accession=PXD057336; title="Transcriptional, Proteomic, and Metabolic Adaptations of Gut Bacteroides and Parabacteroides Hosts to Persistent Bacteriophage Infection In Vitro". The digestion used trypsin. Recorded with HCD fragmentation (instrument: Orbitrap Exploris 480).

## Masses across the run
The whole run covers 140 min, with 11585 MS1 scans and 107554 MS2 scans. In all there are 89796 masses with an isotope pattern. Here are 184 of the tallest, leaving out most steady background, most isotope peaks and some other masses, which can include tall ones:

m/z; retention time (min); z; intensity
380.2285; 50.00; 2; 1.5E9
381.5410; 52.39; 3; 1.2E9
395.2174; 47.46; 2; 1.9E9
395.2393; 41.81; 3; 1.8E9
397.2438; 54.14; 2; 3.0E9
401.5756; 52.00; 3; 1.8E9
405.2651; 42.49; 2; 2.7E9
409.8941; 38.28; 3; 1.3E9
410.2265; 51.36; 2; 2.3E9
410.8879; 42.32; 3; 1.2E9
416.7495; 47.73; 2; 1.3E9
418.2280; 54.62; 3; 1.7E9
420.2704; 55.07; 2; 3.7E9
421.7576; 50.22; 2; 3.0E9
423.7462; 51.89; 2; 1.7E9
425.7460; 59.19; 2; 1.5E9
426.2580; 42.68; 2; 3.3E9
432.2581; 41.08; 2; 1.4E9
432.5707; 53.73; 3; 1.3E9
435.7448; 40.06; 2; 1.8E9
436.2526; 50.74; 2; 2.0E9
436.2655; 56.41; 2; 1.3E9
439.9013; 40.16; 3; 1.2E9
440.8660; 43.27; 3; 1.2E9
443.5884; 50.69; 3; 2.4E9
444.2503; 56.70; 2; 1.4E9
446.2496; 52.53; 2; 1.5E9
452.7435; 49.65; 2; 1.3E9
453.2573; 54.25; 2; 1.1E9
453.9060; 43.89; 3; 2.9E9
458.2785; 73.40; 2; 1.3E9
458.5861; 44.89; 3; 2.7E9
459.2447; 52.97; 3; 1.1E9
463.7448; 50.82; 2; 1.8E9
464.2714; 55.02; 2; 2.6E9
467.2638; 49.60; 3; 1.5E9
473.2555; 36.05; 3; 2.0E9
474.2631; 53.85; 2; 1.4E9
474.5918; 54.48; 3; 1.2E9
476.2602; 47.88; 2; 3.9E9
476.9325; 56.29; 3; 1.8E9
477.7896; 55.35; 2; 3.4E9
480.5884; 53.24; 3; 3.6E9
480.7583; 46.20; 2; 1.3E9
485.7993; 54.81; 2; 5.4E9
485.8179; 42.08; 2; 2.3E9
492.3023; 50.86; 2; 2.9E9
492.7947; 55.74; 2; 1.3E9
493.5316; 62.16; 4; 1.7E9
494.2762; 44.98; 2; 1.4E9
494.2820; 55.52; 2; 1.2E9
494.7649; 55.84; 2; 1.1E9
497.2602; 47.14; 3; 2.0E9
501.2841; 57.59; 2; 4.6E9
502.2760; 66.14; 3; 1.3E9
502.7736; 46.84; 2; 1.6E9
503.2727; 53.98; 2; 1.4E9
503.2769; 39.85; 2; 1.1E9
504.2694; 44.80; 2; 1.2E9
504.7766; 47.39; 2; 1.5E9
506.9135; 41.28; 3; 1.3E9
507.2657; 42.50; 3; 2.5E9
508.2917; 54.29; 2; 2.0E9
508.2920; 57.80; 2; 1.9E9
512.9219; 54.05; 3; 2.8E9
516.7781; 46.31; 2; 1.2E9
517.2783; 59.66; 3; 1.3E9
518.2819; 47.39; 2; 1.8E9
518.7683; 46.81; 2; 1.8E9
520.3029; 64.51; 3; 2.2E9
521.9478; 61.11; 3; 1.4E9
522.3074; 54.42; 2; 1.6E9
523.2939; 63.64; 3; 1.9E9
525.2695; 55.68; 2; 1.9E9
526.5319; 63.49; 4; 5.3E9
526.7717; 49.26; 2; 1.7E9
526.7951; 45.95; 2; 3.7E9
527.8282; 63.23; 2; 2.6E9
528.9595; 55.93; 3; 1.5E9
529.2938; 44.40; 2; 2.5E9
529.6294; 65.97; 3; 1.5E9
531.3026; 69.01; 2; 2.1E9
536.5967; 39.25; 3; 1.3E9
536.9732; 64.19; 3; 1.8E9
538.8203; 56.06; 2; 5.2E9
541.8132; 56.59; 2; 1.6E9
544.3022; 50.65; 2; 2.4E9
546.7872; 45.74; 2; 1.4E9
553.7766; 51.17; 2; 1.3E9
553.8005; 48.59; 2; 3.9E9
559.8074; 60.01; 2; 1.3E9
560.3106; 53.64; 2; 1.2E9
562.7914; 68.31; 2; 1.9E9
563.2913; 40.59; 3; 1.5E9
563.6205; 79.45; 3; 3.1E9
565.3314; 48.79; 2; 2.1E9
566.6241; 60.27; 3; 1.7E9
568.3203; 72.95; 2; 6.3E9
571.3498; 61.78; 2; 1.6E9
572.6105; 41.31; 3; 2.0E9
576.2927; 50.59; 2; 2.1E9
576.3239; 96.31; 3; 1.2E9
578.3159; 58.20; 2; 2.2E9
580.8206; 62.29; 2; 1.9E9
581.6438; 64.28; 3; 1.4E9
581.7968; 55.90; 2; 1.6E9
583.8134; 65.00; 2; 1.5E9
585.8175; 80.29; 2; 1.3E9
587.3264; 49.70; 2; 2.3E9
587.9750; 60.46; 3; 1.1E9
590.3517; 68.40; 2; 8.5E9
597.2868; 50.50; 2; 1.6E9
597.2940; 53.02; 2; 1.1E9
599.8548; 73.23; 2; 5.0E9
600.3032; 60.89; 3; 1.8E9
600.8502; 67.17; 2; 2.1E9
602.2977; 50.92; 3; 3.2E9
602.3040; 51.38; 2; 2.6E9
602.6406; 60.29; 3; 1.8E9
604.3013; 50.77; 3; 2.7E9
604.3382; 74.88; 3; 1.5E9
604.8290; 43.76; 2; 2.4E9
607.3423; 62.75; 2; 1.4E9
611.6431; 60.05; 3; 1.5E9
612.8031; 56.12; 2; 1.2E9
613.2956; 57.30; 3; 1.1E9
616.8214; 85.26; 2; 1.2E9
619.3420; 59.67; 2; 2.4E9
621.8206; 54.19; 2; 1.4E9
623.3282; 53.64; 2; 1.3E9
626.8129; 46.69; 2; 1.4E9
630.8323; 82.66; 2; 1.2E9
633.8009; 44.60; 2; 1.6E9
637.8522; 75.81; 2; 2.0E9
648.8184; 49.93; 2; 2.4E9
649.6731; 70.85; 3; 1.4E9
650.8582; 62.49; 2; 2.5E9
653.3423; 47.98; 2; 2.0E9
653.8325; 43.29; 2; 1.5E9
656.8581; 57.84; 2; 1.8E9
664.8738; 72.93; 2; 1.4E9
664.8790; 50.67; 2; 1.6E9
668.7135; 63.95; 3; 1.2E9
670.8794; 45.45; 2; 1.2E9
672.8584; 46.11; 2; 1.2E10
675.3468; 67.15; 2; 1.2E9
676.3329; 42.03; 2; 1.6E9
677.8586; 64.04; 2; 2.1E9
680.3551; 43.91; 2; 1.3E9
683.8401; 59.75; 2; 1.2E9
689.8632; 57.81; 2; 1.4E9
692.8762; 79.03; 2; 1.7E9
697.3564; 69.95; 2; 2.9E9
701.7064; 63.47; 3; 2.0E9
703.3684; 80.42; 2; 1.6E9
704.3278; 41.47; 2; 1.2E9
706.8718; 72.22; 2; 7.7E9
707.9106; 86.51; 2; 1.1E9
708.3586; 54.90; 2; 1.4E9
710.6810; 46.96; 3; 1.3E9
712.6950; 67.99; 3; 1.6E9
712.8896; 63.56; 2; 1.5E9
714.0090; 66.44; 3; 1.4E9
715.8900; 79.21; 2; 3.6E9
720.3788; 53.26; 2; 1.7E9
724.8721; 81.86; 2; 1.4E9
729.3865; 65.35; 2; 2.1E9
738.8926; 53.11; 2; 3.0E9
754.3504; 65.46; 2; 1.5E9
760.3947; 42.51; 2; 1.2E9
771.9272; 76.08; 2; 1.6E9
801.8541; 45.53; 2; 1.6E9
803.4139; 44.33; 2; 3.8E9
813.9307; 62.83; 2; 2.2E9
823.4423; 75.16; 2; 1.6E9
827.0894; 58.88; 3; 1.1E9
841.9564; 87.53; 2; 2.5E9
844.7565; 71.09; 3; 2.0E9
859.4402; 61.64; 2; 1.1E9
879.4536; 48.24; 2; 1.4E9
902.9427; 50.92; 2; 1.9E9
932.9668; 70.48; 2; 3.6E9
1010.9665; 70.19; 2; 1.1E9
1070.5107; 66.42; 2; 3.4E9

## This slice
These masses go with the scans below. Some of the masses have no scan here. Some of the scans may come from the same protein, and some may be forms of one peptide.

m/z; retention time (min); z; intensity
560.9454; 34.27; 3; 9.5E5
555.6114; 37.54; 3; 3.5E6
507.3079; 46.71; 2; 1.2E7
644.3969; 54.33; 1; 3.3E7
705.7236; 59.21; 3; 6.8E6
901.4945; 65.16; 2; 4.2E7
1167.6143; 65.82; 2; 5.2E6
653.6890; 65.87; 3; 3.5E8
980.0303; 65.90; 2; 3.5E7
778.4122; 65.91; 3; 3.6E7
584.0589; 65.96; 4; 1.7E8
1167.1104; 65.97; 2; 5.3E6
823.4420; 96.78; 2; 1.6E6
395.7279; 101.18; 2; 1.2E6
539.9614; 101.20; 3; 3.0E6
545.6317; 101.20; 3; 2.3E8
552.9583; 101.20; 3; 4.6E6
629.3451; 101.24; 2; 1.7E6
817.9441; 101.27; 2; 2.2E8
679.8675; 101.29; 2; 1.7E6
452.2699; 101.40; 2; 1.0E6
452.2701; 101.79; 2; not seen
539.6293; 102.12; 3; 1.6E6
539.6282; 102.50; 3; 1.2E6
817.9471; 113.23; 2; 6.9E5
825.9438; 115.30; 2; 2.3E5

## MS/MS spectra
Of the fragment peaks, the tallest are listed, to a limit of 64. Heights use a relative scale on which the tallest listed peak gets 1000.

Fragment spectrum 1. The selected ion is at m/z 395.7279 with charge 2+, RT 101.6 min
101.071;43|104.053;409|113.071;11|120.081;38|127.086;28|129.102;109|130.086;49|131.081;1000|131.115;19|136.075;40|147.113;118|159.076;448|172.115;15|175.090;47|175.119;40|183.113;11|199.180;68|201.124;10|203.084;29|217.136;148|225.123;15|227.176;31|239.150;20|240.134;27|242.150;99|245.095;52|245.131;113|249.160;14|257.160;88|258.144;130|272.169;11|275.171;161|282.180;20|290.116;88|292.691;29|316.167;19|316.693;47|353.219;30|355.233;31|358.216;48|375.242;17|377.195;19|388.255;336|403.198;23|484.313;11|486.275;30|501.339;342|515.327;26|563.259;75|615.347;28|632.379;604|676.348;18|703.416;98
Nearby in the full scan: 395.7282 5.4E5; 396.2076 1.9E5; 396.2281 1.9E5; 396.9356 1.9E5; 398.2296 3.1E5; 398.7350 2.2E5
Candidate: SAMILQK [very strong, 99%]
Protein: Chaperone protein DnaK (dnaK, A0A6N2W131, Bacteroides intestinalis)
Assignments: 131.081 is a2, 632.379 is y5, 159.076 is b2, 104.053 is imm(M), 501.339 is y4, 388.255 is y3, 275.171 is y2, 217.136 is int(MI-CO), 258.144 is y2-NH3, 147.113 is y1, 245.131 is int(MI), 129.102 is y1-H2O, 242.150 is int(LQ), 703.416 is y6, 257.160 is y2-H2O, 290.116 is b3, 199.180 is int(IL-CO), 130.086 is y1-NH3, 358.216 is int(MIL), 316.693 is y5²⁺, 175.090 is int(AM-CO), 101.071 is imm(Q), 227.176 is int(IL), 355.233 is int(ILQ), 486.275 is int(MILQ), 203.084 is int(AM), 615.347 is y5-NH3, 403.198 is b4, 316.167 is int(AMI), 484.313 is y4-NH3

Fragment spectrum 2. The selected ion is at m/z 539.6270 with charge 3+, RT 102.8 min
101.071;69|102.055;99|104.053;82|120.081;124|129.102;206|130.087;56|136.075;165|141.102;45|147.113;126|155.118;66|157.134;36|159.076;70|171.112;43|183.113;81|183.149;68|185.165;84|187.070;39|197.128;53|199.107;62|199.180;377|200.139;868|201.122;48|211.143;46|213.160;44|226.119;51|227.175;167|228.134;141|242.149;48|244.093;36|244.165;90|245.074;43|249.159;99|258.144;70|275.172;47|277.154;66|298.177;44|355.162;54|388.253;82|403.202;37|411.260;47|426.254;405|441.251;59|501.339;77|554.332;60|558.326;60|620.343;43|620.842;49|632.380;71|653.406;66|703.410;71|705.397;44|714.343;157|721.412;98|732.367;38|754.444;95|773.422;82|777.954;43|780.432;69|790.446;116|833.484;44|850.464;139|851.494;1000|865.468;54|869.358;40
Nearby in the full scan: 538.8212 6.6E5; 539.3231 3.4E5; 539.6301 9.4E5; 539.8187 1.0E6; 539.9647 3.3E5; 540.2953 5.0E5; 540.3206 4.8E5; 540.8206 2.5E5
Compared with scan 1, this peptide measures about 826.42 Da heavier. Shared peaks include that scan's y1, y2, y3, y4, y5 and y6.
Candidate: LYTPQE[-18.0106]ISAMILQK [moderate, 65%] / LYT[-18.0106]PQEISAMILQK [very weak, 20%]
The fragments leave the site open.
Protein: Chaperone protein DnaK (dnaK, A0A6N2W131, Bacteroides intestinalis)
Assignments (top candidate): 129.102 is y1-H2O, 136.075 is imm(Y), 714.343 is b6, 147.113 is y1, 790.446 is y7, 249.159 is a2, 773.422 is y7-NH3, 388.253 is y3, 104.053 is imm(M), 501.339 is y4, 632.380 is y5, 703.410 is y6, 258.144 is y2-NH3, 101.071 is imm(Q), 277.154 is b2, 130.087 is y1-NH3, 620.842 is y11²⁺ iso1, 275.172 is y2, 620.343 is y11²⁺

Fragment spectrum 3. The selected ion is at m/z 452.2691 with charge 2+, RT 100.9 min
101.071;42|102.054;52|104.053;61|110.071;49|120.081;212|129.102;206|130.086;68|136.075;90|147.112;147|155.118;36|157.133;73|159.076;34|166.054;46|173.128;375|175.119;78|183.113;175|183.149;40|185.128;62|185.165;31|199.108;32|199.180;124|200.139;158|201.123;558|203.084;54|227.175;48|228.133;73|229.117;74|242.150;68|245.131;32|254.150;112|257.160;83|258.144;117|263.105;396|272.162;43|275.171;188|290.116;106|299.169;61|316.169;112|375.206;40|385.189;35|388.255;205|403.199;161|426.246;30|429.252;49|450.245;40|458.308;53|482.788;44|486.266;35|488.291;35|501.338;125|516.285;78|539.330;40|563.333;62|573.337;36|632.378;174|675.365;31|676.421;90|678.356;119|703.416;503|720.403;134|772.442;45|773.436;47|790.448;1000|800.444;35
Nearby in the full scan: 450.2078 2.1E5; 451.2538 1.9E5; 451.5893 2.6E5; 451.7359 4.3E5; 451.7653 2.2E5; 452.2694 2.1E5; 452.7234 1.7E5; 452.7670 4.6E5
Relative to scan 1, this peptide measures about 113.08 Da heavier. Shared peaks include scan 1's y1, y2, y3, y4, y5 and y6. Moved by the same mass: that scan's b2 to 272.162 (b3 here), b3 to 403.199 (b4 here), b4 to 516.285 (b5 here).
Candidate: ISAMILQK [very strong, 99%]
Protein: Chaperone protein DnaK (dnaK, A0A6N2W131, Bacteroides intestinalis)
Assignments: 790.448 is y7, 201.123 is b2, 703.416 is y6, 173.128 is a2, 129.102 is y1-H2O, 388.255 is y3, 275.171 is y2, 183.113 is b2-H2O, 632.378 is y5, 403.199 is b4, 147.112 is y1, 501.338 is y4, 199.180 is int(IL-CO), 258.144 is y2-NH3, 254.150 is b3-H2O, 316.169 is int(AMI), 290.116 is int(SAM), 257.160 is y2-H2O, 516.285 is b5, 242.150 is int(LQ), 130.086 is y1-NH3, 104.053 is imm(M), 203.084 is int(AM), 429.252 is int(AMIL), 227.175 is int(IL), 772.442 is y7-H2O, 272.162 is b3, 101.071 is imm(Q), 375.206 is a4, 488.291 is a5, 385.189 is b4-H2O, 159.076 is int(SA), 245.131 is int(MI)

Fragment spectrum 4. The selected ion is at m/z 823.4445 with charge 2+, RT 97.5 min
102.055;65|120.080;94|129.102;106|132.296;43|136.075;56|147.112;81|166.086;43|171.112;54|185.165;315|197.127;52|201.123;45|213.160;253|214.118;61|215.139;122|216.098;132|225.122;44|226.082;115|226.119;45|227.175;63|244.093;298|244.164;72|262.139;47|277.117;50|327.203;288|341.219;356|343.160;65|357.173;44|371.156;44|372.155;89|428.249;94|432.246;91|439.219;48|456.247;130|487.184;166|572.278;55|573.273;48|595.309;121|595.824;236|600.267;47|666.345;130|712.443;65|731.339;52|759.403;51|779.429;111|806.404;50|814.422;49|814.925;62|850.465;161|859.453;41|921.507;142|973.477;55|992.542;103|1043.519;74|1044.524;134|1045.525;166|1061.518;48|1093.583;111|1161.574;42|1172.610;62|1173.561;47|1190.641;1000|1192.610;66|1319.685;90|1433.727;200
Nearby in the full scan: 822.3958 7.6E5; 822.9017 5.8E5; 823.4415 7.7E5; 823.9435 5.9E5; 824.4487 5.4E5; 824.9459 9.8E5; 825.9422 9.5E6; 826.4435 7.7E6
Candidate: IVNEPTAAALAYGLDK [weak, 50%] / IVNEPTAAALAYGIDK [weak, 50%]
The sequence fits with Ile and with Leu.
Protein: Chaperone protein DnaK (dnaK, A0A6N2W131, Bacteroides intestinalis)
Assignments (top candidate): 1190.641 is y12, 185.165 is a2, 244.093 is int(NE), 327.203 is b3, 213.160 is b2, 595.824 is y12²⁺, 1433.727 is y14, 850.465 is y8, 921.507 is y9, 216.098 is int(NE-CO), 456.247 is b4, 666.345 is y6, 595.309 is y5, 226.082 is int(NE-H2O), 1093.583 is y11, 779.429 is y7, 129.102 is y1-H2O, 992.542 is y10, 428.249 is a4, 432.246 is y4, 1319.685 is y13, 147.112 is y1, 343.160 is int(VNE), 102.055 is imm(E), 814.925 is p-NH3²⁺, 214.118 is int(VN), 136.075 is imm(Y), 171.112 is int(GL), 439.219 is b4-NH3, 262.139 is y2

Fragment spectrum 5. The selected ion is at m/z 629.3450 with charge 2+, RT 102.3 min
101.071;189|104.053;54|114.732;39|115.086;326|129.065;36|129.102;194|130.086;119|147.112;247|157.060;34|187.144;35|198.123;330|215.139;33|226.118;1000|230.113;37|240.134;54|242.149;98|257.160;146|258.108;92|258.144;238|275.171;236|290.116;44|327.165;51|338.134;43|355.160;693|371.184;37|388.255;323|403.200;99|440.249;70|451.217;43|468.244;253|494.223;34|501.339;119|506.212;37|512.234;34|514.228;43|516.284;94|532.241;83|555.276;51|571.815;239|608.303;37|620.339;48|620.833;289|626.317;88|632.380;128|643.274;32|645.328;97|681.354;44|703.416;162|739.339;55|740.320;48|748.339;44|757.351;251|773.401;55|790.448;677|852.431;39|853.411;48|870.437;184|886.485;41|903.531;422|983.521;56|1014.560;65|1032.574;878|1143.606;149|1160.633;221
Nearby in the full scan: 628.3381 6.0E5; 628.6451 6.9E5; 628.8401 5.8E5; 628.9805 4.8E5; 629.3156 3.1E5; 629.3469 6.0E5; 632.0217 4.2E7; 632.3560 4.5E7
Against scan 3, the neutral mass is about 354.15 Da heavier. The peaks in common include that scan's y1, y2, y3, y4, y5, y6 and y7. Shifted by that mass: that scan's b2 to 555.276 (b5 here), b3 to 626.317 (b6 here), b4 to 757.351 (b7 here), b5 to 870.437 (b8 here).
Candidate: PQEISAMILQK [very strong, 99%]
Protein: Chaperone protein DnaK (dnaK, A0A6N2W131, Bacteroides intestinalis)
Assignments: 226.118 is b2, 1032.574 is y9, 355.160 is b3, 790.448 is y7, 903.531 is y8, 198.123 is a2, 388.255 is y3, 620.833 is p-NH3²⁺, 468.244 is b4, 757.351 is b7, 147.112 is y1, 571.815 is y10-H2O²⁺, 258.144 is y2-NH3, 275.171 is y2, 1160.633 is y10, 129.102 is y1-H2O, 101.071 is imm(Q), 870.437 is b8, 703.416 is y6, 1143.606 is y10-NH3, 257.160 is y2-H2O, 632.380 is y5, 130.086 is y1-NH3, 501.339 is y4, 403.200 is int(ISAM), 242.149 is int(LQ), 258.108 is int(QE), 626.317 is b6, 440.249 is a4, 1014.560 is y9-H2O, 983.521 is b9, 739.339 is b7-H2O, 104.053 is imm(M), 327.165 is a3, 555.276 is b5, 853.411 is b8-NH3, 740.320 is b7-NH3, 620.339 is p-H2O²⁺, 290.116 is int(SAM), 451.217 is b4-NH3, 338.134 is b3-NH3, 852.431 is b8-H2O, 608.303 is b6-H2O, 230.113 is int(QE-CO)

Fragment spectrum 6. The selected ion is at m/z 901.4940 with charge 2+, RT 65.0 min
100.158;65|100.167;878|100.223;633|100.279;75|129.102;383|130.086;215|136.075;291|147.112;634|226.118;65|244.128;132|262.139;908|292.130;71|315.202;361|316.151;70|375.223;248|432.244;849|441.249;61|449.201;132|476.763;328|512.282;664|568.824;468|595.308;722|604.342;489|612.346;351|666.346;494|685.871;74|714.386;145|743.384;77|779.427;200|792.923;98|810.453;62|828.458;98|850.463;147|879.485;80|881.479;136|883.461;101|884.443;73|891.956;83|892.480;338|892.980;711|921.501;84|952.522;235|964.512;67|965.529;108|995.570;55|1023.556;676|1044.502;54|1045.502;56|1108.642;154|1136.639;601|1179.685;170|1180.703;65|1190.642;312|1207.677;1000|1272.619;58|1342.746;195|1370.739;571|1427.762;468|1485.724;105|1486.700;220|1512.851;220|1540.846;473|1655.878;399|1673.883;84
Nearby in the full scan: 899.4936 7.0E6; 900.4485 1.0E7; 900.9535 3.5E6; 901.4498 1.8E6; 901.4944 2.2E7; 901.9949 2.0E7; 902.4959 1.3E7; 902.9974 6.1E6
Candidate: RIVNEPTAAALAYGLDK [weak, 50%] / RIVNEPTAAALAYGIDK [weak, 50%]
The sequence fits with Ile and with Leu.
Protein: Chaperone protein DnaK (dnaK, A0A6N2W131, Bacteroides intestinalis)
Assignments (top candidate): 1207.677 is b12, 262.139 is y2, 432.244 is y4, 595.308 is y5, 892.980 is p-NH3²⁺, 1023.556 is b10, 512.282 is b10²⁺, 147.112 is y1, 1136.639 is b11, 1370.739 is b13, 666.346 is y6, 604.342 is b12²⁺, 1540.846 is b15, 1427.762 is b14, 568.824 is b11²⁺, 1655.878 is b16, 129.102 is y1-H2O, 612.346 is b5, 892.480 is p-H2O²⁺, 476.763 is b9²⁺, 1190.642 is y12, 136.075 is imm(Y), 375.223 is y3, 952.522 is b9, 1512.851 is a15, 130.086 is y1-NH3, 779.427 is y7, 1342.746 is a13, 1179.685 is a12, 1108.642 is a11, 850.463 is y8, 714.386 is b14²⁺, 881.479 is b8, 244.128 is y2-H2O, 449.201 is int(YGLD), 921.501 is y9, 685.871 is b13²⁺, 292.130 is int(AYG), 810.453 is b7, 441.249 is b8²⁺

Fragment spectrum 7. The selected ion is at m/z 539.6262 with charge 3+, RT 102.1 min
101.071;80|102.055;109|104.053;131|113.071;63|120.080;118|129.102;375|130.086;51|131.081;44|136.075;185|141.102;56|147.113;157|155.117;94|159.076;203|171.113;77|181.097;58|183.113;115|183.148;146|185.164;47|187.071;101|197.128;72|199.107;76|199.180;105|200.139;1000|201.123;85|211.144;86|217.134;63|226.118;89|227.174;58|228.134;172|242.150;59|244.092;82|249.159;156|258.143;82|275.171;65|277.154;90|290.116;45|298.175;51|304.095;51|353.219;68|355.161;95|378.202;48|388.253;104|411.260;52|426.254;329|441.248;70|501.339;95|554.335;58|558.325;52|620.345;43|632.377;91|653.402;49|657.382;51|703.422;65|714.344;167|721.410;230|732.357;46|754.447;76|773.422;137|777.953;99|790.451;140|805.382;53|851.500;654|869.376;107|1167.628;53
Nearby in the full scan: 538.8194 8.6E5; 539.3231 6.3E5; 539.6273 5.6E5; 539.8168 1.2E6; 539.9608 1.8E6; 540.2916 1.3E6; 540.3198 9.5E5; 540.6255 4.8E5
Relative to scan 5, this peptide measures about 359.18 Da heavier. Shared peaks include that scan's y1, y2, y3, y4, y5, y6 and y7. Shifted by that mass: that scan's b3 to 714.344 (b6 here).
Candidate: LYTPQE[-18.0106]ISAMILQK [moderate, 80%]
Protein: Chaperone protein DnaK (dnaK, A0A6N2W131, Bacteroides intestinalis), if the peptide is right
Assignments: 129.102 is y1-H2O, 136.075 is imm(Y), 714.344 is b6, 147.113 is y1, 249.159 is a2, 790.451 is y7, 773.422 is y7-NH3, 104.053 is imm(M), 388.253 is y3, 501.339 is y4, 632.377 is y5, 277.154 is b2, 258.143 is y2-NH3, 101.071 is imm(Q), 275.171 is y2, 703.422 is y6, 130.086 is y1-NH3, 378.202 is b3, 290.116 is int(SAM), 620.345 is y11²⁺

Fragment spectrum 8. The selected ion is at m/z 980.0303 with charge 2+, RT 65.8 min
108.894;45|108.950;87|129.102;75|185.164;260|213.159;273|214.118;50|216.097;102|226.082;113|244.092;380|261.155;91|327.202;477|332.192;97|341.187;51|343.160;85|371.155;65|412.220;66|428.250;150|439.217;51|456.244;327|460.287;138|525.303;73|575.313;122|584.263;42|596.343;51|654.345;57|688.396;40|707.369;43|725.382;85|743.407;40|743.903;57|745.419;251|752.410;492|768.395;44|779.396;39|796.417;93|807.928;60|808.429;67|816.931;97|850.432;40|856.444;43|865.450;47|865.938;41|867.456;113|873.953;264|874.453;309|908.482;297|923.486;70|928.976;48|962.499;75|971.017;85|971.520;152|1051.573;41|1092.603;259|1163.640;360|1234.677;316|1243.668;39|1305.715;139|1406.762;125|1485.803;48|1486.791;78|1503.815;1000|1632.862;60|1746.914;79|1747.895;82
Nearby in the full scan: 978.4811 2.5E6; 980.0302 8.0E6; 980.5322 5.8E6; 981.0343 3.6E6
Candidate: IVNEPTAAALAYGIDKANK [very strong, 99%]
Protein: Chaperone protein DnaK (dnaK, A0A6N2W131, Bacteroides intestinalis)
Assignments: 1503.815 is y15, 752.410 is y15²⁺, 327.202 is b3, 244.092 is int(NE), 1163.640 is y11, 456.244 is b4, 1234.677 is y12, 874.453 is y17²⁺ iso1, 908.482 is y8, 213.159 is b2, 873.953 is y17²⁺, 185.164 is a2, 1092.603 is y10, 745.419 is y7, 971.520 is p-NH3²⁺, 428.250 is a4, 1305.715 is y13, 460.287 is y4, 1406.762 is y14, 575.313 is y5, 226.082 is int(NE-H2O), 867.456 is b9, 216.097 is int(NE-CO), 332.192 is y3, 816.931 is y16²⁺, 796.417 is b8, 261.155 is y2, 725.382 is b7, 343.160 is int(VNE), 971.017 is p-H2O²⁺, 1746.914 is y17, 1486.791 is y15-NH3, 962.499 is y9-NH3, 129.102 is y1-H2O, 525.303 is int(PTAAAL), 923.486 is y18²⁺, 808.429 is y16-H2O²⁺ iso1, 412.220 is int(PTAAA), 1632.862 is y16, 807.928 is y16-H2O²⁺, 654.345 is b6, 743.903 is y15-NH3²⁺, 439.217 is b4-NH3, 214.118 is int(VN), 1485.803 is y15-H2O, 707.369 is b7-H2O, 1051.573 is b11, 688.396 is y6, 850.432 is b9-NH3, 743.407 is y15-H2O²⁺, 779.396 is b8-NH3

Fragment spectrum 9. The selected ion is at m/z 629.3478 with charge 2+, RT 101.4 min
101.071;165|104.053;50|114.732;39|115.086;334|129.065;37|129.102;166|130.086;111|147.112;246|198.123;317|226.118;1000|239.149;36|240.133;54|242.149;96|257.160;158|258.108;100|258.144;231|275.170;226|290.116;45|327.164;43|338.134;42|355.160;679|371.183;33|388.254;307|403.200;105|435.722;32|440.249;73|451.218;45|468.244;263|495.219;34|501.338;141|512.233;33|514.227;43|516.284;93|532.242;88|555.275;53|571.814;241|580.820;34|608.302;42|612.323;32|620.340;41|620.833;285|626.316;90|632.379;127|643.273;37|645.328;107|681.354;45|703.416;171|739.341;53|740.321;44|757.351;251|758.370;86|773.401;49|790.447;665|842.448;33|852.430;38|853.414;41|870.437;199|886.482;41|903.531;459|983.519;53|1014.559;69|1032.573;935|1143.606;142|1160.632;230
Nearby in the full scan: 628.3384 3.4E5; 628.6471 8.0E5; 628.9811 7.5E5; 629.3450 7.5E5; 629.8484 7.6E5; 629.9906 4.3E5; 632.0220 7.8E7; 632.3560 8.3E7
The same precursor as scan 5. Recurring here: scan 5's y3, y4, y5, y6, y7, y8, y9 and y10.
Candidate: PQEISAMILQK [very strong, 99%]
Protein: Chaperone protein DnaK (dnaK, A0A6N2W131, Bacteroides intestinalis)
Assignments: 226.118 is b2, 1032.573 is y9, 355.160 is b3, 790.447 is y7, 903.531 is y8, 198.123 is a2, 388.254 is y3, 620.833 is p-NH3²⁺, 468.244 is b4, 757.351 is b7, 147.112 is y1, 571.814 is y10-H2O²⁺, 258.144 is y2-NH3, 1160.632 is y10, 275.170 is y2, 870.437 is b8, 703.416 is y6, 129.102 is y1-H2O, 101.071 is imm(Q), 257.160 is y2-H2O, 1143.606 is y10-NH3, 501.338 is y4, 632.379 is y5, 130.086 is y1-NH3, 403.200 is int(ISAM), 258.108 is int(QE), 242.149 is int(LQ), 626.316 is b6, 440.249 is a4, 1014.559 is y9-H2O, 983.519 is b9, 555.275 is b5, 739.341 is b7-H2O, 104.053 is imm(M), 451.218 is b4-NH3, 290.116 is int(SAM), 740.321 is b7-NH3, 327.164 is a3, 608.302 is b6-H2O, 338.134 is b3-NH3, 853.414 is b8-NH3, 620.340 is p-H2O²⁺, 852.430 is b8-H2O, 580.820 is y10²⁺

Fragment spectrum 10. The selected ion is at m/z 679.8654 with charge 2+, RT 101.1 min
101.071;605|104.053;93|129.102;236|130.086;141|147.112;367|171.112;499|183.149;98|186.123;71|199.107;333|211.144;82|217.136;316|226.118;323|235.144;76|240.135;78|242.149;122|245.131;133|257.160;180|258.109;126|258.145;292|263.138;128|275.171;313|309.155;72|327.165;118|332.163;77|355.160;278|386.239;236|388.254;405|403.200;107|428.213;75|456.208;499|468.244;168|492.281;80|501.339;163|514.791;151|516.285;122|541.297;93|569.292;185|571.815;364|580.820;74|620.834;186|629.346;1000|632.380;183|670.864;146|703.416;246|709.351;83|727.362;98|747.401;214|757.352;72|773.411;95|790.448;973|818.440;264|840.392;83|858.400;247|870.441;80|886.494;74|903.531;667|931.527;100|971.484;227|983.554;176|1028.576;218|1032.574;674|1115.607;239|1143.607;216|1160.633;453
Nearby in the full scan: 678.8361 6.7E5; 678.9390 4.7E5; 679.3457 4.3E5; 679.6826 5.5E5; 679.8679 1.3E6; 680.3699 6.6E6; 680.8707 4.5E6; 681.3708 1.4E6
Relative to scan 9, the neutral mass is about 101.04 Da heavier. Shared peaks include scan 9's y4, y5, y6, y7, y8, y9, y10 and y10²⁺. Shifted by that mass: scan 9's b4 to 569.292 (b5 here), b6 to 727.362 (b7 here), b7 to 858.400 (b8 here), b8 to 971.484 (b9 here).
Candidate: TPQEISAMILQK [very strong, 99%]
Protein: Chaperone protein DnaK (dnaK, A0A6N2W131, Bacteroides intestinalis)
Assignments: 629.346 is y11²⁺, 790.448 is y7, 1032.574 is y9, 903.531 is y8, 101.071 is imm(Q), 171.112 is a2, 456.208 is b4, 1160.633 is y10, 388.254 is y3, 147.112 is y1, 571.815 is y10-H2O²⁺, 199.107 is b2, 226.118 is int(PQ), 217.136 is int(MI-CO), 275.171 is y2, 258.145 is y2-NH3, 355.160 is int(PQE), 858.400 is b8, 703.416 is y6, 129.102 is y1-H2O, 971.484 is b9, 1143.607 is y10-NH3, 620.834 is y11-NH3²⁺, 569.292 is b5, 632.380 is y5, 257.160 is y2-H2O, 468.244 is int(PQEI), 501.339 is y4, 670.864 is p-H2O²⁺, 130.086 is y1-NH3, 245.131 is int(MI), 258.109 is int(QE), 242.149 is int(LQ), 327.165 is b3, 403.200 is int(ISAM), 727.362 is b7, 104.053 is imm(M), 541.297 is a5, 709.351 is b7-H2O, 840.392 is b8-H2O, 428.213 is a4, 580.820 is y10²⁺, 309.155 is b3-H2O

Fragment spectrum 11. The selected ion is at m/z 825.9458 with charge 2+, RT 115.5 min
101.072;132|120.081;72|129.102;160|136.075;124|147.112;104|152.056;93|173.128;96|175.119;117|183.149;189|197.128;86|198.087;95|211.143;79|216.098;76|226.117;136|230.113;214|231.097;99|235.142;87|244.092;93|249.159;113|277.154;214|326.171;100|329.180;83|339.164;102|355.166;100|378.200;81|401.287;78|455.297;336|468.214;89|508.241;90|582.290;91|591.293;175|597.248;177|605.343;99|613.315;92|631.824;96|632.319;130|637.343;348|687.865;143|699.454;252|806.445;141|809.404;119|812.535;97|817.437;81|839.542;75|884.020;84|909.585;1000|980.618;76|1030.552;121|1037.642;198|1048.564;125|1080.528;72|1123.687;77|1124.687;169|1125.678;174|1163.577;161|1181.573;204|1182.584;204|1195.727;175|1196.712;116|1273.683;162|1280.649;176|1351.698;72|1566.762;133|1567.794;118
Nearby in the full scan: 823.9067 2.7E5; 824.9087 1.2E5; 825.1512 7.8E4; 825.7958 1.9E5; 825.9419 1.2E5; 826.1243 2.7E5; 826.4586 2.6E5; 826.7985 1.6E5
Candidate: LYTPQEISAM[+15.9949]ILQK [strong, 90%]
Protein: Chaperone protein DnaK (dnaK, A0A6N2W131, Bacteroides intestinalis)
Assignments: 637.343 is y11²⁺, 277.154 is b2, 1273.683 is y11, 129.102 is y1-H2O, 687.865 is y12²⁺, 806.445 is y7, 101.072 is imm(Q), 1048.564 is y9, 136.075 is imm(Y), 1030.552 is y9-H2O, 249.159 is a2, 147.112 is y1, 605.343 is y11-CH4SO²⁺, 378.200 is b3, 817.437 is p-NH3²⁺

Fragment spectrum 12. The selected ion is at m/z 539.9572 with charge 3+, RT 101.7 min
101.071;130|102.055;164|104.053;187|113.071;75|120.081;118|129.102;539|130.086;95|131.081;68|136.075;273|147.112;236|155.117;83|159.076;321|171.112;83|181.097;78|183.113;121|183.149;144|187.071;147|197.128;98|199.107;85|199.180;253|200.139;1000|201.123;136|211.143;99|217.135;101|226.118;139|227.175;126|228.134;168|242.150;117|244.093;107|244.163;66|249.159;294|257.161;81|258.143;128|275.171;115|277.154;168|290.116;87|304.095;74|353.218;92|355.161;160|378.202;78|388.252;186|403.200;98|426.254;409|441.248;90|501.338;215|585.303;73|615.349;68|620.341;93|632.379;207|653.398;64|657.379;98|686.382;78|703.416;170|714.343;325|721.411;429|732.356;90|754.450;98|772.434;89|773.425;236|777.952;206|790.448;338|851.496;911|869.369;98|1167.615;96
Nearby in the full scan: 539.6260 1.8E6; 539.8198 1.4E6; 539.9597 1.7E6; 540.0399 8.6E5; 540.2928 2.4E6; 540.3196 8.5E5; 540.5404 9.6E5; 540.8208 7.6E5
Candidate: no reliable match

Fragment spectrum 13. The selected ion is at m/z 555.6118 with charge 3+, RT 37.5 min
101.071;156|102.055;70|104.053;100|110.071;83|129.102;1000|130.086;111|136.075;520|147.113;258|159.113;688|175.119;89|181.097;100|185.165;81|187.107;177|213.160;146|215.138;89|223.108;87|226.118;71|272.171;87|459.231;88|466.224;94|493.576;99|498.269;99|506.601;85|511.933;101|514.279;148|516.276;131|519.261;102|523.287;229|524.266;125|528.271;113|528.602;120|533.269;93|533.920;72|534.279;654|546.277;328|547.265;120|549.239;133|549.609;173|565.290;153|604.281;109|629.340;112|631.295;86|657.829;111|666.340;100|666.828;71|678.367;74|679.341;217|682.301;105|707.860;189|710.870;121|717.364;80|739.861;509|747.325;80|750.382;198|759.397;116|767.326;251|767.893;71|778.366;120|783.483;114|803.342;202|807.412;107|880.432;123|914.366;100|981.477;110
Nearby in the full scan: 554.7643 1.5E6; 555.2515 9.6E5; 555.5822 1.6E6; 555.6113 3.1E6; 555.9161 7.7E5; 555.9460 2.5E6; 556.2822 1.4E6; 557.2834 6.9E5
Candidate: M[+15.9949]PYKVVKGDNNMPR [very strong, 99%]
Protein: Chaperone protein DnaK (dnaK, A0A6N2W131, Bacteroides intestinalis)
Assignments: 534.279 is p-CH4SO³⁺, 136.075 is imm(Y), 803.342 is y7, 750.382 is y13-H2O²⁺, 549.609 is p-H2O³⁺, 565.290 is y10²⁺, 710.870 is y12²⁺, 759.397 is y13²⁺, 629.340 is y11²⁺, 104.053 is imm(M), 181.097 is b2-CH4SO, 466.224 is y8²⁺, 175.119 is y1, 272.171 is y2, 631.295 is y5, 506.601 is y13³⁺, 717.364 is b6-NH3

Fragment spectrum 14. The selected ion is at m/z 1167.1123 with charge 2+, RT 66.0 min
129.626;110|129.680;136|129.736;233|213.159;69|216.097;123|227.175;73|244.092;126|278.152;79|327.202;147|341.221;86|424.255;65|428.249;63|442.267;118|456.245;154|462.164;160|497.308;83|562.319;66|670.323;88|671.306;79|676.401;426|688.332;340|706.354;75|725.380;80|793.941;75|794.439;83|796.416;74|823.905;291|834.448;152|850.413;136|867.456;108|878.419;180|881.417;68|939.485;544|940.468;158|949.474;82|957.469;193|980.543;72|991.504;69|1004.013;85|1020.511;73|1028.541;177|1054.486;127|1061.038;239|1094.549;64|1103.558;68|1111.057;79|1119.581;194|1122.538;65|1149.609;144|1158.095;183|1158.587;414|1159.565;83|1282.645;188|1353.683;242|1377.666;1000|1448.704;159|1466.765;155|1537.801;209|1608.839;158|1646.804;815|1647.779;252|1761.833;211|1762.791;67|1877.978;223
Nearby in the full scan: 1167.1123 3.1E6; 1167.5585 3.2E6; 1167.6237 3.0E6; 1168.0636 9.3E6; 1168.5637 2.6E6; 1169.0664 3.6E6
Against scan 8, this peptide measures about 374.16 Da heavier. The peaks in common include that scan's b2, b3, b4, b7, b8 and b9. Shifted by that mass: scan 8's y3 to 706.354 (y6 here), y4 to 834.448 (y7 here), y5 to 949.474 (y8 here), y7 to 1119.581 (y10 here), y8 to 1282.645 (y11 here).
Candidate: IVNEPTAAALAYGIDKANKDMK [very strong, 99%]
Protein: Chaperone protein DnaK (dnaK, A0A6N2W131, Bacteroides intestinalis)
Assignments: 939.485 is y18²⁺, 1158.587 is p-NH3²⁺, 1353.683 is y12, 1061.038 is y20²⁺, 1877.978 is y18, 1537.801 is y14, 1119.581 is y10, 1282.645 is y11, 1158.095 is p-H2O²⁺, 1028.541 is b20²⁺, 1608.839 is y15, 1466.765 is y13, 456.245 is b4, 834.448 is y7, 327.202 is b3, 244.092 is int(NE), 216.097 is int(NE-CO), 867.456 is b9, 1004.013 is y19²⁺, 949.474 is y8, 725.380 is b7, 278.152 is y2, 706.354 is y6, 796.416 is b8, 980.543 is b10, 213.159 is b2, 428.249 is a4

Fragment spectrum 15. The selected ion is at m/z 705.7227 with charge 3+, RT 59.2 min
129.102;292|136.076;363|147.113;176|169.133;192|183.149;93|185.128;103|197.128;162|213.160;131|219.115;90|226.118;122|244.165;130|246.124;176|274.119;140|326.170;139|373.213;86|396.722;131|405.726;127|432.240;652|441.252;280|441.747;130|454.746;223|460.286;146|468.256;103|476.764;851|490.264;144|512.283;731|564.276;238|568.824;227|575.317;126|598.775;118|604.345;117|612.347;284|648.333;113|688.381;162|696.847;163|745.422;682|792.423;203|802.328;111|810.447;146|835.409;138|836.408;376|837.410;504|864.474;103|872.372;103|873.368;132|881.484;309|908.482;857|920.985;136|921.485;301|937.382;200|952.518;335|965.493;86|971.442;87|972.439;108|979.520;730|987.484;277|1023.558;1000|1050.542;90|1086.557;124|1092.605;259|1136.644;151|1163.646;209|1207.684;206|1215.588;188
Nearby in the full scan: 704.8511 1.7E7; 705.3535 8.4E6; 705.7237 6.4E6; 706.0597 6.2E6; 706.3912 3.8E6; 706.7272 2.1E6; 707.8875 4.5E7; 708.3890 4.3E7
Compared with scan 8, this peptide measures about 156.10 Da heavier. The peaks in common include that scan's y4, y5, y7, y8, y10 and y11. Shifted by that mass: that scan's b4 to 612.347 (b5 here), b6 to 810.447 (b7 here), b7 to 881.484 (b8 here), b8 to 952.518 (b9 here), b9 to 1023.558 (b10 here).
Candidate: RIVNEPTAAALAYGIDKANK [very strong, 99%]
Protein: Chaperone protein DnaK (dnaK, A0A6N2W131, Bacteroides intestinalis)
Assignments: 1023.558 is b10, 908.482 is y8, 476.764 is b9²⁺, 512.283 is b10²⁺, 979.520 is y9, 745.422 is y7, 432.240 is b8-H2O²⁺, 136.076 is imm(Y), 952.518 is b9, 881.484 is b8, 129.102 is y1-H2O, 612.347 is b5, 1092.605 is y10, 568.824 is b11²⁺, 454.746 is y8²⁺, 1163.646 is y11, 1207.684 is b12, 147.113 is y1, 1136.644 is b11, 460.286 is y4, 810.447 is b7, 490.264 is y9²⁺, 213.160 is int(IV), 396.722 is b7-H2O²⁺, 405.726 is b7²⁺, 575.317 is y5, 604.345 is b12²⁺, 185.128 is int(AL), 468.256 is b9-NH3²⁺, 373.213 is y7²⁺

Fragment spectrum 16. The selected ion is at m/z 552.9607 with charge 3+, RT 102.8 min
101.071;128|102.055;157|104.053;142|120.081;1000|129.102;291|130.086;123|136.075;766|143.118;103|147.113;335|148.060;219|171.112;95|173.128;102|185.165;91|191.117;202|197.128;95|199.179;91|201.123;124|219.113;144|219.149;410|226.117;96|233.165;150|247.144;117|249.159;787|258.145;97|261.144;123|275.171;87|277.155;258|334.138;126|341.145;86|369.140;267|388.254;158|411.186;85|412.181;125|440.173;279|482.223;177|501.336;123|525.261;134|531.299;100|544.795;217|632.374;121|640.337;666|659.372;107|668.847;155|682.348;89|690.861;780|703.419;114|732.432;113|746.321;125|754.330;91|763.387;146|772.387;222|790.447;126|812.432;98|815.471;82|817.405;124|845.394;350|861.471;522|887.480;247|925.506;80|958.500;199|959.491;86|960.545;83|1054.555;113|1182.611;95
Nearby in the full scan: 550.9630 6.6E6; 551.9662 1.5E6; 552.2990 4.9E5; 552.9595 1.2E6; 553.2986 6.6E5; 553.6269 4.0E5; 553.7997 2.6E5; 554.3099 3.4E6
Relative to scan 11, the neutral mass is about 5.98 Da heavier. The peaks in common include that scan's b2 and y1. Moved by the same mass, divided by the ion's charge: scan 11's y9 to 1054.555, y11²⁺ to 640.337, y12²⁺ to 690.861.
Candidate: LYTPQEISAMILQK, carrying a sodium ion in place of a proton (+21.982 Da) at an undetermined site [strong, 90%]
Protein: Chaperone protein DnaK (dnaK, A0A6N2W131, Bacteroides intestinalis)
Assignments: 249.159 is a2, 690.861 is y12²⁺, 136.075 is imm(Y), 640.337 is y11²⁺, 147.113 is y1, 129.102 is y1-H2O, 277.155 is b2, 772.387 is y13²⁺, 388.254 is y3, 763.387 is y13-H2O²⁺, 104.053 is imm(M), 101.071 is imm(Q), 790.447 is y7, 201.123 is int(IS), 130.086 is y1-NH3, 501.336 is y4, 632.374 is y5, 703.419 is y6, 1054.555 is y9, 173.128 is int(IS-CO), 258.145 is y2-NH3, 226.117 is int(PQ), 1182.611 is y10, 754.330 is b6, 682.348 is y12-NH3²⁺, 275.171 is y2

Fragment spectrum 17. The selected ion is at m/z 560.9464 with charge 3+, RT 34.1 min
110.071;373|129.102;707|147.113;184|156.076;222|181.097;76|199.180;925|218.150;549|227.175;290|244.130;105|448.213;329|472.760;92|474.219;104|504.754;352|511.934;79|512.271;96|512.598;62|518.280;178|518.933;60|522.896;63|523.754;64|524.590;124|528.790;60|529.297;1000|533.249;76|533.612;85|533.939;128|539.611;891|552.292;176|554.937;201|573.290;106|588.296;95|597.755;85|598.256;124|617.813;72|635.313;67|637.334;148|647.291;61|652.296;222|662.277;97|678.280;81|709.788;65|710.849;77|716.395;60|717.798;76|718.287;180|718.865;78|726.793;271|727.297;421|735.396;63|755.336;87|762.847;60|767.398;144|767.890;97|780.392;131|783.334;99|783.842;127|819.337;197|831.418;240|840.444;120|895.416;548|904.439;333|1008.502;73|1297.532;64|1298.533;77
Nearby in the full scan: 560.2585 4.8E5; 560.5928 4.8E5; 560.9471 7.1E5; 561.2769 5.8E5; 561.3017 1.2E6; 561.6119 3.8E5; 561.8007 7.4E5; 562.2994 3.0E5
Compared with scan 13, this peptide measures about 16.00 Da heavier. Shifted by that mass, divided by the ion's charge: scan 13's y5 to 647.291, y7 to 819.337, y8²⁺ to 474.219, y10²⁺ to 573.290, y11²⁺ to 637.334.
Candidate: M[+15.9949]PYKVVKGDNNM[+15.9949]PR [strong, 90%]
Protein: Chaperone protein DnaK (dnaK, A0A6N2W131, Bacteroides intestinalis)
Assignments: 539.611 is p-CH4SO³⁺, 554.937 is p-H2O³⁺, 819.337 is y7, 637.334 is y11²⁺, 767.398 is y13²⁺, 573.290 is y10²⁺, 474.219 is y8²⁺, 512.271 is y13³⁺ iso1, 755.336 is y7-CH4SO, 511.934 is y13³⁺, 718.865 is y12²⁺, 533.249 is y4, 181.097 is b2-CH4SO, 635.313 is b5, 523.754 is y9²⁺, 735.396 is y13-CH4SO²⁺, 647.291 is y5
Probably mixed in: LLDKTM[+15.9949]ADAK, charge 2, m/z 561.30; its peaks: 147.113 is y1, 218.150 is y2, 227.175 is b2, 652.296 is y6, 780.392 is y7, 895.416 is y8, 904.439 is b8, 1008.502 is y9

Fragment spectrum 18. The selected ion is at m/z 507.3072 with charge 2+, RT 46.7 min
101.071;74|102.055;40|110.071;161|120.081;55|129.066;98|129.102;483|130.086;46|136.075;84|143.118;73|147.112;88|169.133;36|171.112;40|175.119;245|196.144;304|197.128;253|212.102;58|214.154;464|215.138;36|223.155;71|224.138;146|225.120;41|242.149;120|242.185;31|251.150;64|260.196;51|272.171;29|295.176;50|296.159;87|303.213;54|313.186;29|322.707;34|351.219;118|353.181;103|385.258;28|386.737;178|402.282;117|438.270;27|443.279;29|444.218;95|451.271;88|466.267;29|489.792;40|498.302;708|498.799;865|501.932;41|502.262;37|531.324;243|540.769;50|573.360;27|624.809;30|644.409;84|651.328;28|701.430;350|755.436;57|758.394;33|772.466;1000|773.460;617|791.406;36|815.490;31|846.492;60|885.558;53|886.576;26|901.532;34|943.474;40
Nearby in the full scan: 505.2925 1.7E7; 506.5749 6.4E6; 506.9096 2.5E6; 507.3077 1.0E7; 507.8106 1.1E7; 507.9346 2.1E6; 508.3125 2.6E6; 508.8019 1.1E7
Candidate: QIAGLEVKR [very strong, 99%]
Protein: Chaperone protein DnaK (dnaK, A0A6N2W131, Bacteroides intestinalis)
Assignments: 772.466 is y7, 498.799 is p-NH3²⁺, 498.302 is p-H2O²⁺, 214.154 is a2, 701.430 is y6, 175.119 is y1, 531.324 is y4, 386.737 is y7²⁺, 224.138 is b2-H2O, 242.149 is b2, 351.219 is y6²⁺, 402.282 is y3, 353.181 is b4-NH3, 129.066 is int(AG), 296.159 is b3-NH3, 644.409 is y5, 101.071 is a1, 143.118 is int(GL-CO), 755.436 is y7-NH3, 303.213 is y2, 885.558 is y8, 295.176 is b3-H2O, 225.120 is b2-NH3, 102.055 is imm(E), 171.112 is int(GL), 322.707 is y5²⁺, 443.279 is y8²⁺, 466.267 is b5-NH3, 313.186 is b3, 385.258 is y3-NH3

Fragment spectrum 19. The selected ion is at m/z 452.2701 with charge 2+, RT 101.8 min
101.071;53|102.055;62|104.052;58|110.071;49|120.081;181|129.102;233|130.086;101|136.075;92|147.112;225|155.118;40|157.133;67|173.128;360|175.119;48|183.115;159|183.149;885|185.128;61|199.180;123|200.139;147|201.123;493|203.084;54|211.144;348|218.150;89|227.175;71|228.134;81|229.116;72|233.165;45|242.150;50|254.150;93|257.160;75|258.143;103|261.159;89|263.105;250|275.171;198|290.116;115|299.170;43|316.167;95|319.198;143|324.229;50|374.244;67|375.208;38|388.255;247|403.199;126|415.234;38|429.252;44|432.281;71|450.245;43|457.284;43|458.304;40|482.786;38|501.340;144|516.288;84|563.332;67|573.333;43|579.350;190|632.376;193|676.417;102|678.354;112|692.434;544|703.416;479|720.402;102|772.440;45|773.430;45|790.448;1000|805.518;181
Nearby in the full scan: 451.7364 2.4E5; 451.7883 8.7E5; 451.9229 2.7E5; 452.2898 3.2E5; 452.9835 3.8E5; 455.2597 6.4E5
The same precursor as scan 3. Shared peaks include scan 3's b5, y1, y2, y3, y4, y5, y6 and y7.
Candidate: ISAMILQK [very strong, 99%]
Protein: Chaperone protein DnaK (dnaK, A0A6N2W131, Bacteroides intestinalis)
Assignments: 790.448 is y7, 201.123 is b2, 703.416 is y6, 173.128 is a2, 388.255 is y3, 129.102 is y1-H2O, 147.112 is y1, 275.171 is y2, 632.376 is y5, 183.115 is b2-H2O, 501.340 is y4, 403.199 is b4, 199.180 is int(IL-CO), 290.116 is int(SAM), 258.143 is y2-NH3, 130.086 is y1-NH3, 316.167 is int(AMI), 254.150 is b3-H2O, 516.288 is b5, 257.160 is y2-H2O, 227.175 is int(IL), 104.052 is imm(M), 203.084 is int(AM), 101.071 is imm(Q), 242.150 is int(LQ), 772.440 is y7-H2O, 429.252 is int(AMIL), 375.208 is a4

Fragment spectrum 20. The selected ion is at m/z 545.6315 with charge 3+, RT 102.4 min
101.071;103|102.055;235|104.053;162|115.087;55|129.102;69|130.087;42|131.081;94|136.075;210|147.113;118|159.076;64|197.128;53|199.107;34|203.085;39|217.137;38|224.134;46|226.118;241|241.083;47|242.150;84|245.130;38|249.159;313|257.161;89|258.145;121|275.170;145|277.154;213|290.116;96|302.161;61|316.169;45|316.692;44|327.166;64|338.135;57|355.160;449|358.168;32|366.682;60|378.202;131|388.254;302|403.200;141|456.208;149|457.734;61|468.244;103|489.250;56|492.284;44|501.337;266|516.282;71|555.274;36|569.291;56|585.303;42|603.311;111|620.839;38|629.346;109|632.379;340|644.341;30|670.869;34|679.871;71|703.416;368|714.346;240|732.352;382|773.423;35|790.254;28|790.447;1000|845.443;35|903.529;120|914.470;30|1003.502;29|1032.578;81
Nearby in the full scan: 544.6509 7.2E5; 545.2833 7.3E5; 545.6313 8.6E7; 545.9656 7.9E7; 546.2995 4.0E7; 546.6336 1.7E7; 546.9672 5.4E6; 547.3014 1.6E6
Compared with scan 11, the neutral mass is about 16.00 Da lighter. Recurring here: that scan's b2, b3 and y1. Moved by the same mass, divided by the ion's charge: that scan's y7 to 790.447, y9 to 1032.578, y11²⁺ to 629.346, y12²⁺ to 679.871.
Candidate: LYTPQEISAMILQK [very strong, 99%]
Protein: Chaperone protein DnaK (dnaK, A0A6N2W131, Bacteroides intestinalis)
Assignments: 790.447 is y7, 355.160 is int(PQE), 732.352 is b6, 703.416 is y6, 632.379 is y5, 249.159 is a2, 388.254 is y3, 501.337 is y4, 226.118 is int(PQ), 714.346 is b6-H2O, 102.055 is imm(E), 277.154 is b2, 136.075 is imm(Y), 104.053 is imm(M), 456.208 is int(TPQE), 275.170 is y2, 403.200 is int(ISAM), 378.202 is b3, 258.145 is y2-NH3, 903.529 is y8, 147.113 is y1, 603.311 is b5, 629.346 is y11²⁺, 101.071 is imm(Q), 468.244 is int(PQEI), 290.116 is int(SAM), 131.081 is int(SA-CO), 257.161 is y2-H2O, 242.150 is int(LQ), 1032.578 is y9, 679.871 is y12²⁺, 129.102 is y1-H2O, 159.076 is int(SA), 327.166 is int(TPQ), 316.169 is int(AMI), 316.692 is y5²⁺, 585.303 is b5-H2O, 130.087 is y1-NH3, 203.085 is int(AM), 245.130 is int(MI), 620.839 is y11-NH3²⁺, 217.137 is int(MI-CO), 555.274 is int(PQEIS), 845.443 is b7, 773.423 is y7-NH3, 199.107 is int(TP), 670.869 is y12-H2O²⁺, 914.470 is b8-H2O, 1003.502 is b9

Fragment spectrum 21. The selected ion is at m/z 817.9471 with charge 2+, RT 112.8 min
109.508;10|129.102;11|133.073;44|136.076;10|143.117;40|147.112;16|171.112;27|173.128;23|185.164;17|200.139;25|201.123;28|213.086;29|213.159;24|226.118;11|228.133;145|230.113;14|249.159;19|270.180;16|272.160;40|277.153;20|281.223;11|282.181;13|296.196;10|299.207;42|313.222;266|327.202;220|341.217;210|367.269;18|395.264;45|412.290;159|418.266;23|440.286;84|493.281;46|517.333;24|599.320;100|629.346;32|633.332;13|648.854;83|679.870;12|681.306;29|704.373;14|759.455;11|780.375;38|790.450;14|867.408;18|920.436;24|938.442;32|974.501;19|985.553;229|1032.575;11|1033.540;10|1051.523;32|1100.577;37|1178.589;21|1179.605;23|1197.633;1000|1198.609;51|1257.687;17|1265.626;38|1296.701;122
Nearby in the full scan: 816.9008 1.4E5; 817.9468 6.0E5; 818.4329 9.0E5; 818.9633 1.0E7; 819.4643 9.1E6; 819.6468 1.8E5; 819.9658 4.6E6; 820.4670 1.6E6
Same neutral mass as scan 20, in a different charge state, but 10 min later. Shared peaks include that scan's b2, y1, y7, y9, y11²⁺ and y12²⁺.
Candidate: LYTPQEISAMILQK [strong, 90%]
Protein: Chaperone protein DnaK (dnaK, A0A6N2W131, Bacteroides intestinalis)
Assignments: 629.346 is y11²⁺, 277.153 is b2, 249.159 is a2, 1257.687 is y11, 147.112 is y1, 790.450 is y7, 679.870 is y12²⁺, 1032.575 is y9, 129.102 is y1-H2O, 136.076 is imm(Y)

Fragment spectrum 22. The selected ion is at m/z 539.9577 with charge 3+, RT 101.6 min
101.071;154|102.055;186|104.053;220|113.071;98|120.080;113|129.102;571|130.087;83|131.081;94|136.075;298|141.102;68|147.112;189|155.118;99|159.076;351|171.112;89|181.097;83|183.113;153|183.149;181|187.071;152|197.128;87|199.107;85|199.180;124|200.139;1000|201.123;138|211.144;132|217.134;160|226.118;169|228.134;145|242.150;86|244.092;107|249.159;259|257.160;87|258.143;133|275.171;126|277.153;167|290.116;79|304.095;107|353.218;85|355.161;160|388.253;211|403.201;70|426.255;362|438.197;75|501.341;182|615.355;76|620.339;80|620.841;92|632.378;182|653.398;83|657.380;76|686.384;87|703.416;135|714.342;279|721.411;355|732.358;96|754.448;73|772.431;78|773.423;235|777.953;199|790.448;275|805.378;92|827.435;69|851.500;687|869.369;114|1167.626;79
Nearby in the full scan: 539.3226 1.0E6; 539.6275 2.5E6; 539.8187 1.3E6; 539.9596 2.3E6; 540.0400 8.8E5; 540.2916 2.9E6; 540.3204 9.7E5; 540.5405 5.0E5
Candidate: none found

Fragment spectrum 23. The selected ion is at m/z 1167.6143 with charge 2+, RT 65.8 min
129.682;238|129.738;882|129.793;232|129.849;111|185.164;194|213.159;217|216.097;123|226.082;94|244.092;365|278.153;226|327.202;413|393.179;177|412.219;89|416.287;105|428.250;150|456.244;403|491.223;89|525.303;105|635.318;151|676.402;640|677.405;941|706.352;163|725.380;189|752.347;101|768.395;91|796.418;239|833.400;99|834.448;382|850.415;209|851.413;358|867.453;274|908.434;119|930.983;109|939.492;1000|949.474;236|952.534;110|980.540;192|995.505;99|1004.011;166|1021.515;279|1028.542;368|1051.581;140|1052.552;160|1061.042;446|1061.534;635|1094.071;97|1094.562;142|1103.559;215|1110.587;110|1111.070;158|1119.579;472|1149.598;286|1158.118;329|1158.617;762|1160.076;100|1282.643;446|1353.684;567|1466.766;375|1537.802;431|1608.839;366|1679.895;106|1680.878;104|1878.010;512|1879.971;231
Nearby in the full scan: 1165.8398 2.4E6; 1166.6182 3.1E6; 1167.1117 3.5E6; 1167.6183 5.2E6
Candidate: IVNEPTAAALAYGIDKANKDMK at M+1 [very strong, 99%]
Protein: Chaperone protein DnaK (dnaK, A0A6N2W131, Bacteroides intestinalis)
Assignments: 939.492 is y18²⁺, 1061.534 is y20²⁺ iso1, 1353.684 is y12, 1119.579 is y10, 1061.042 is y20²⁺, 1282.643 is y11, 1537.802 is y14, 327.202 is b3, 456.244 is b4, 834.448 is y7, 1466.766 is y13, 1028.542 is b20²⁺, 1608.839 is y15, 244.092 is int(NE), 867.453 is b9, 796.418 is b8, 949.474 is y8, 278.153 is y2, 213.159 is b2, 185.164 is a2, 980.540 is b10, 725.380 is b7, 393.179 is y3, 1004.011 is y19²⁺, 706.352 is y6, 635.318 is y5, 428.250 is a4, 1051.581 is b11, 216.097 is int(NE-CO), 930.983 is y18-NH3²⁺, 525.303 is int(PTAAAL), 1680.878 is b17-H2O, 995.505 is y19-NH3²⁺, 226.082 is int(NE-H2O), 412.219 is int(PTAAA)

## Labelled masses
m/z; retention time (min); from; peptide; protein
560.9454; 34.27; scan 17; M[+15.9949]PYKVVKGDNNM[+15.9949]PR; dnaK
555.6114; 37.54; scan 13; M[+15.9949]PYKVVKGDNNMPR; dnaK
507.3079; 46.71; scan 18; QIAGLEVKR; dnaK
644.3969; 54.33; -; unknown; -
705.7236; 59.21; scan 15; RIVNEPTAAALAYGIDKANK; dnaK
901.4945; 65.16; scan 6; RIVNEPTAAALAYGLDK (I or L uncertain); dnaK
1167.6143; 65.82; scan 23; IVNEPTAAALAYGIDKANKDMK at M+1; dnaK
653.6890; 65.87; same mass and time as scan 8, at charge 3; IVNEPTAAALAYGIDKANK; dnaK
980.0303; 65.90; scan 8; IVNEPTAAALAYGIDKANK; dnaK
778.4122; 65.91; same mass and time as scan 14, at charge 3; IVNEPTAAALAYGIDKANKDMK; dnaK
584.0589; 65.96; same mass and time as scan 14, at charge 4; IVNEPTAAALAYGIDKANKDMK; dnaK
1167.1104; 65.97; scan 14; IVNEPTAAALAYGIDKANKDMK; dnaK
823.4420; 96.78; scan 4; IVNEPTAAALAYGLDK (I or L uncertain); dnaK
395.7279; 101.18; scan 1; SAMILQK; dnaK
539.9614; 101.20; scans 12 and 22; unknown; -
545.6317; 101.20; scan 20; LYTPQEISAMILQK; dnaK
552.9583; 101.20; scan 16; LYTPQEISAMILQK + a sodium ion in place of a proton (+21.982 Da) (site open); dnaK
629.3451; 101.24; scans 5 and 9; PQEISAMILQK; dnaK
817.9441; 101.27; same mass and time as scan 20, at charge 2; LYTPQEISAMILQK; dnaK
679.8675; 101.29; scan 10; TPQEISAMILQK; dnaK
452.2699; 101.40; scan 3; ISAMILQK; dnaK
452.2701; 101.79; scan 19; ISAMILQK; dnaK
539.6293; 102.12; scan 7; LYTPQE[-18.0106]ISAMILQK (uncertain); dnaK, if the peptide is right
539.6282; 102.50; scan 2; LYTPQE[-18.0106]ISAMILQK (site uncertain); dnaK
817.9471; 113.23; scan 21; LYTPQEISAMILQK; dnaK
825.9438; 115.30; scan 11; LYTPQEISAM[+15.9949]ILQK; dnaK

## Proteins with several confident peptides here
- Scans 1, 2, 3, 4, 5, 6, 8, 9, 10, 11, 13, 14, 15, 16, 17, 18, 19, 20, 21 and 23: 12 peptides of Chaperone protein DnaK (dnaK, A0A6N2W131, Bacteroides intestinalis). These scans cover residues 87-100, 107-120 and 157-187 of its 639 residues. Scan 7 may belong here too.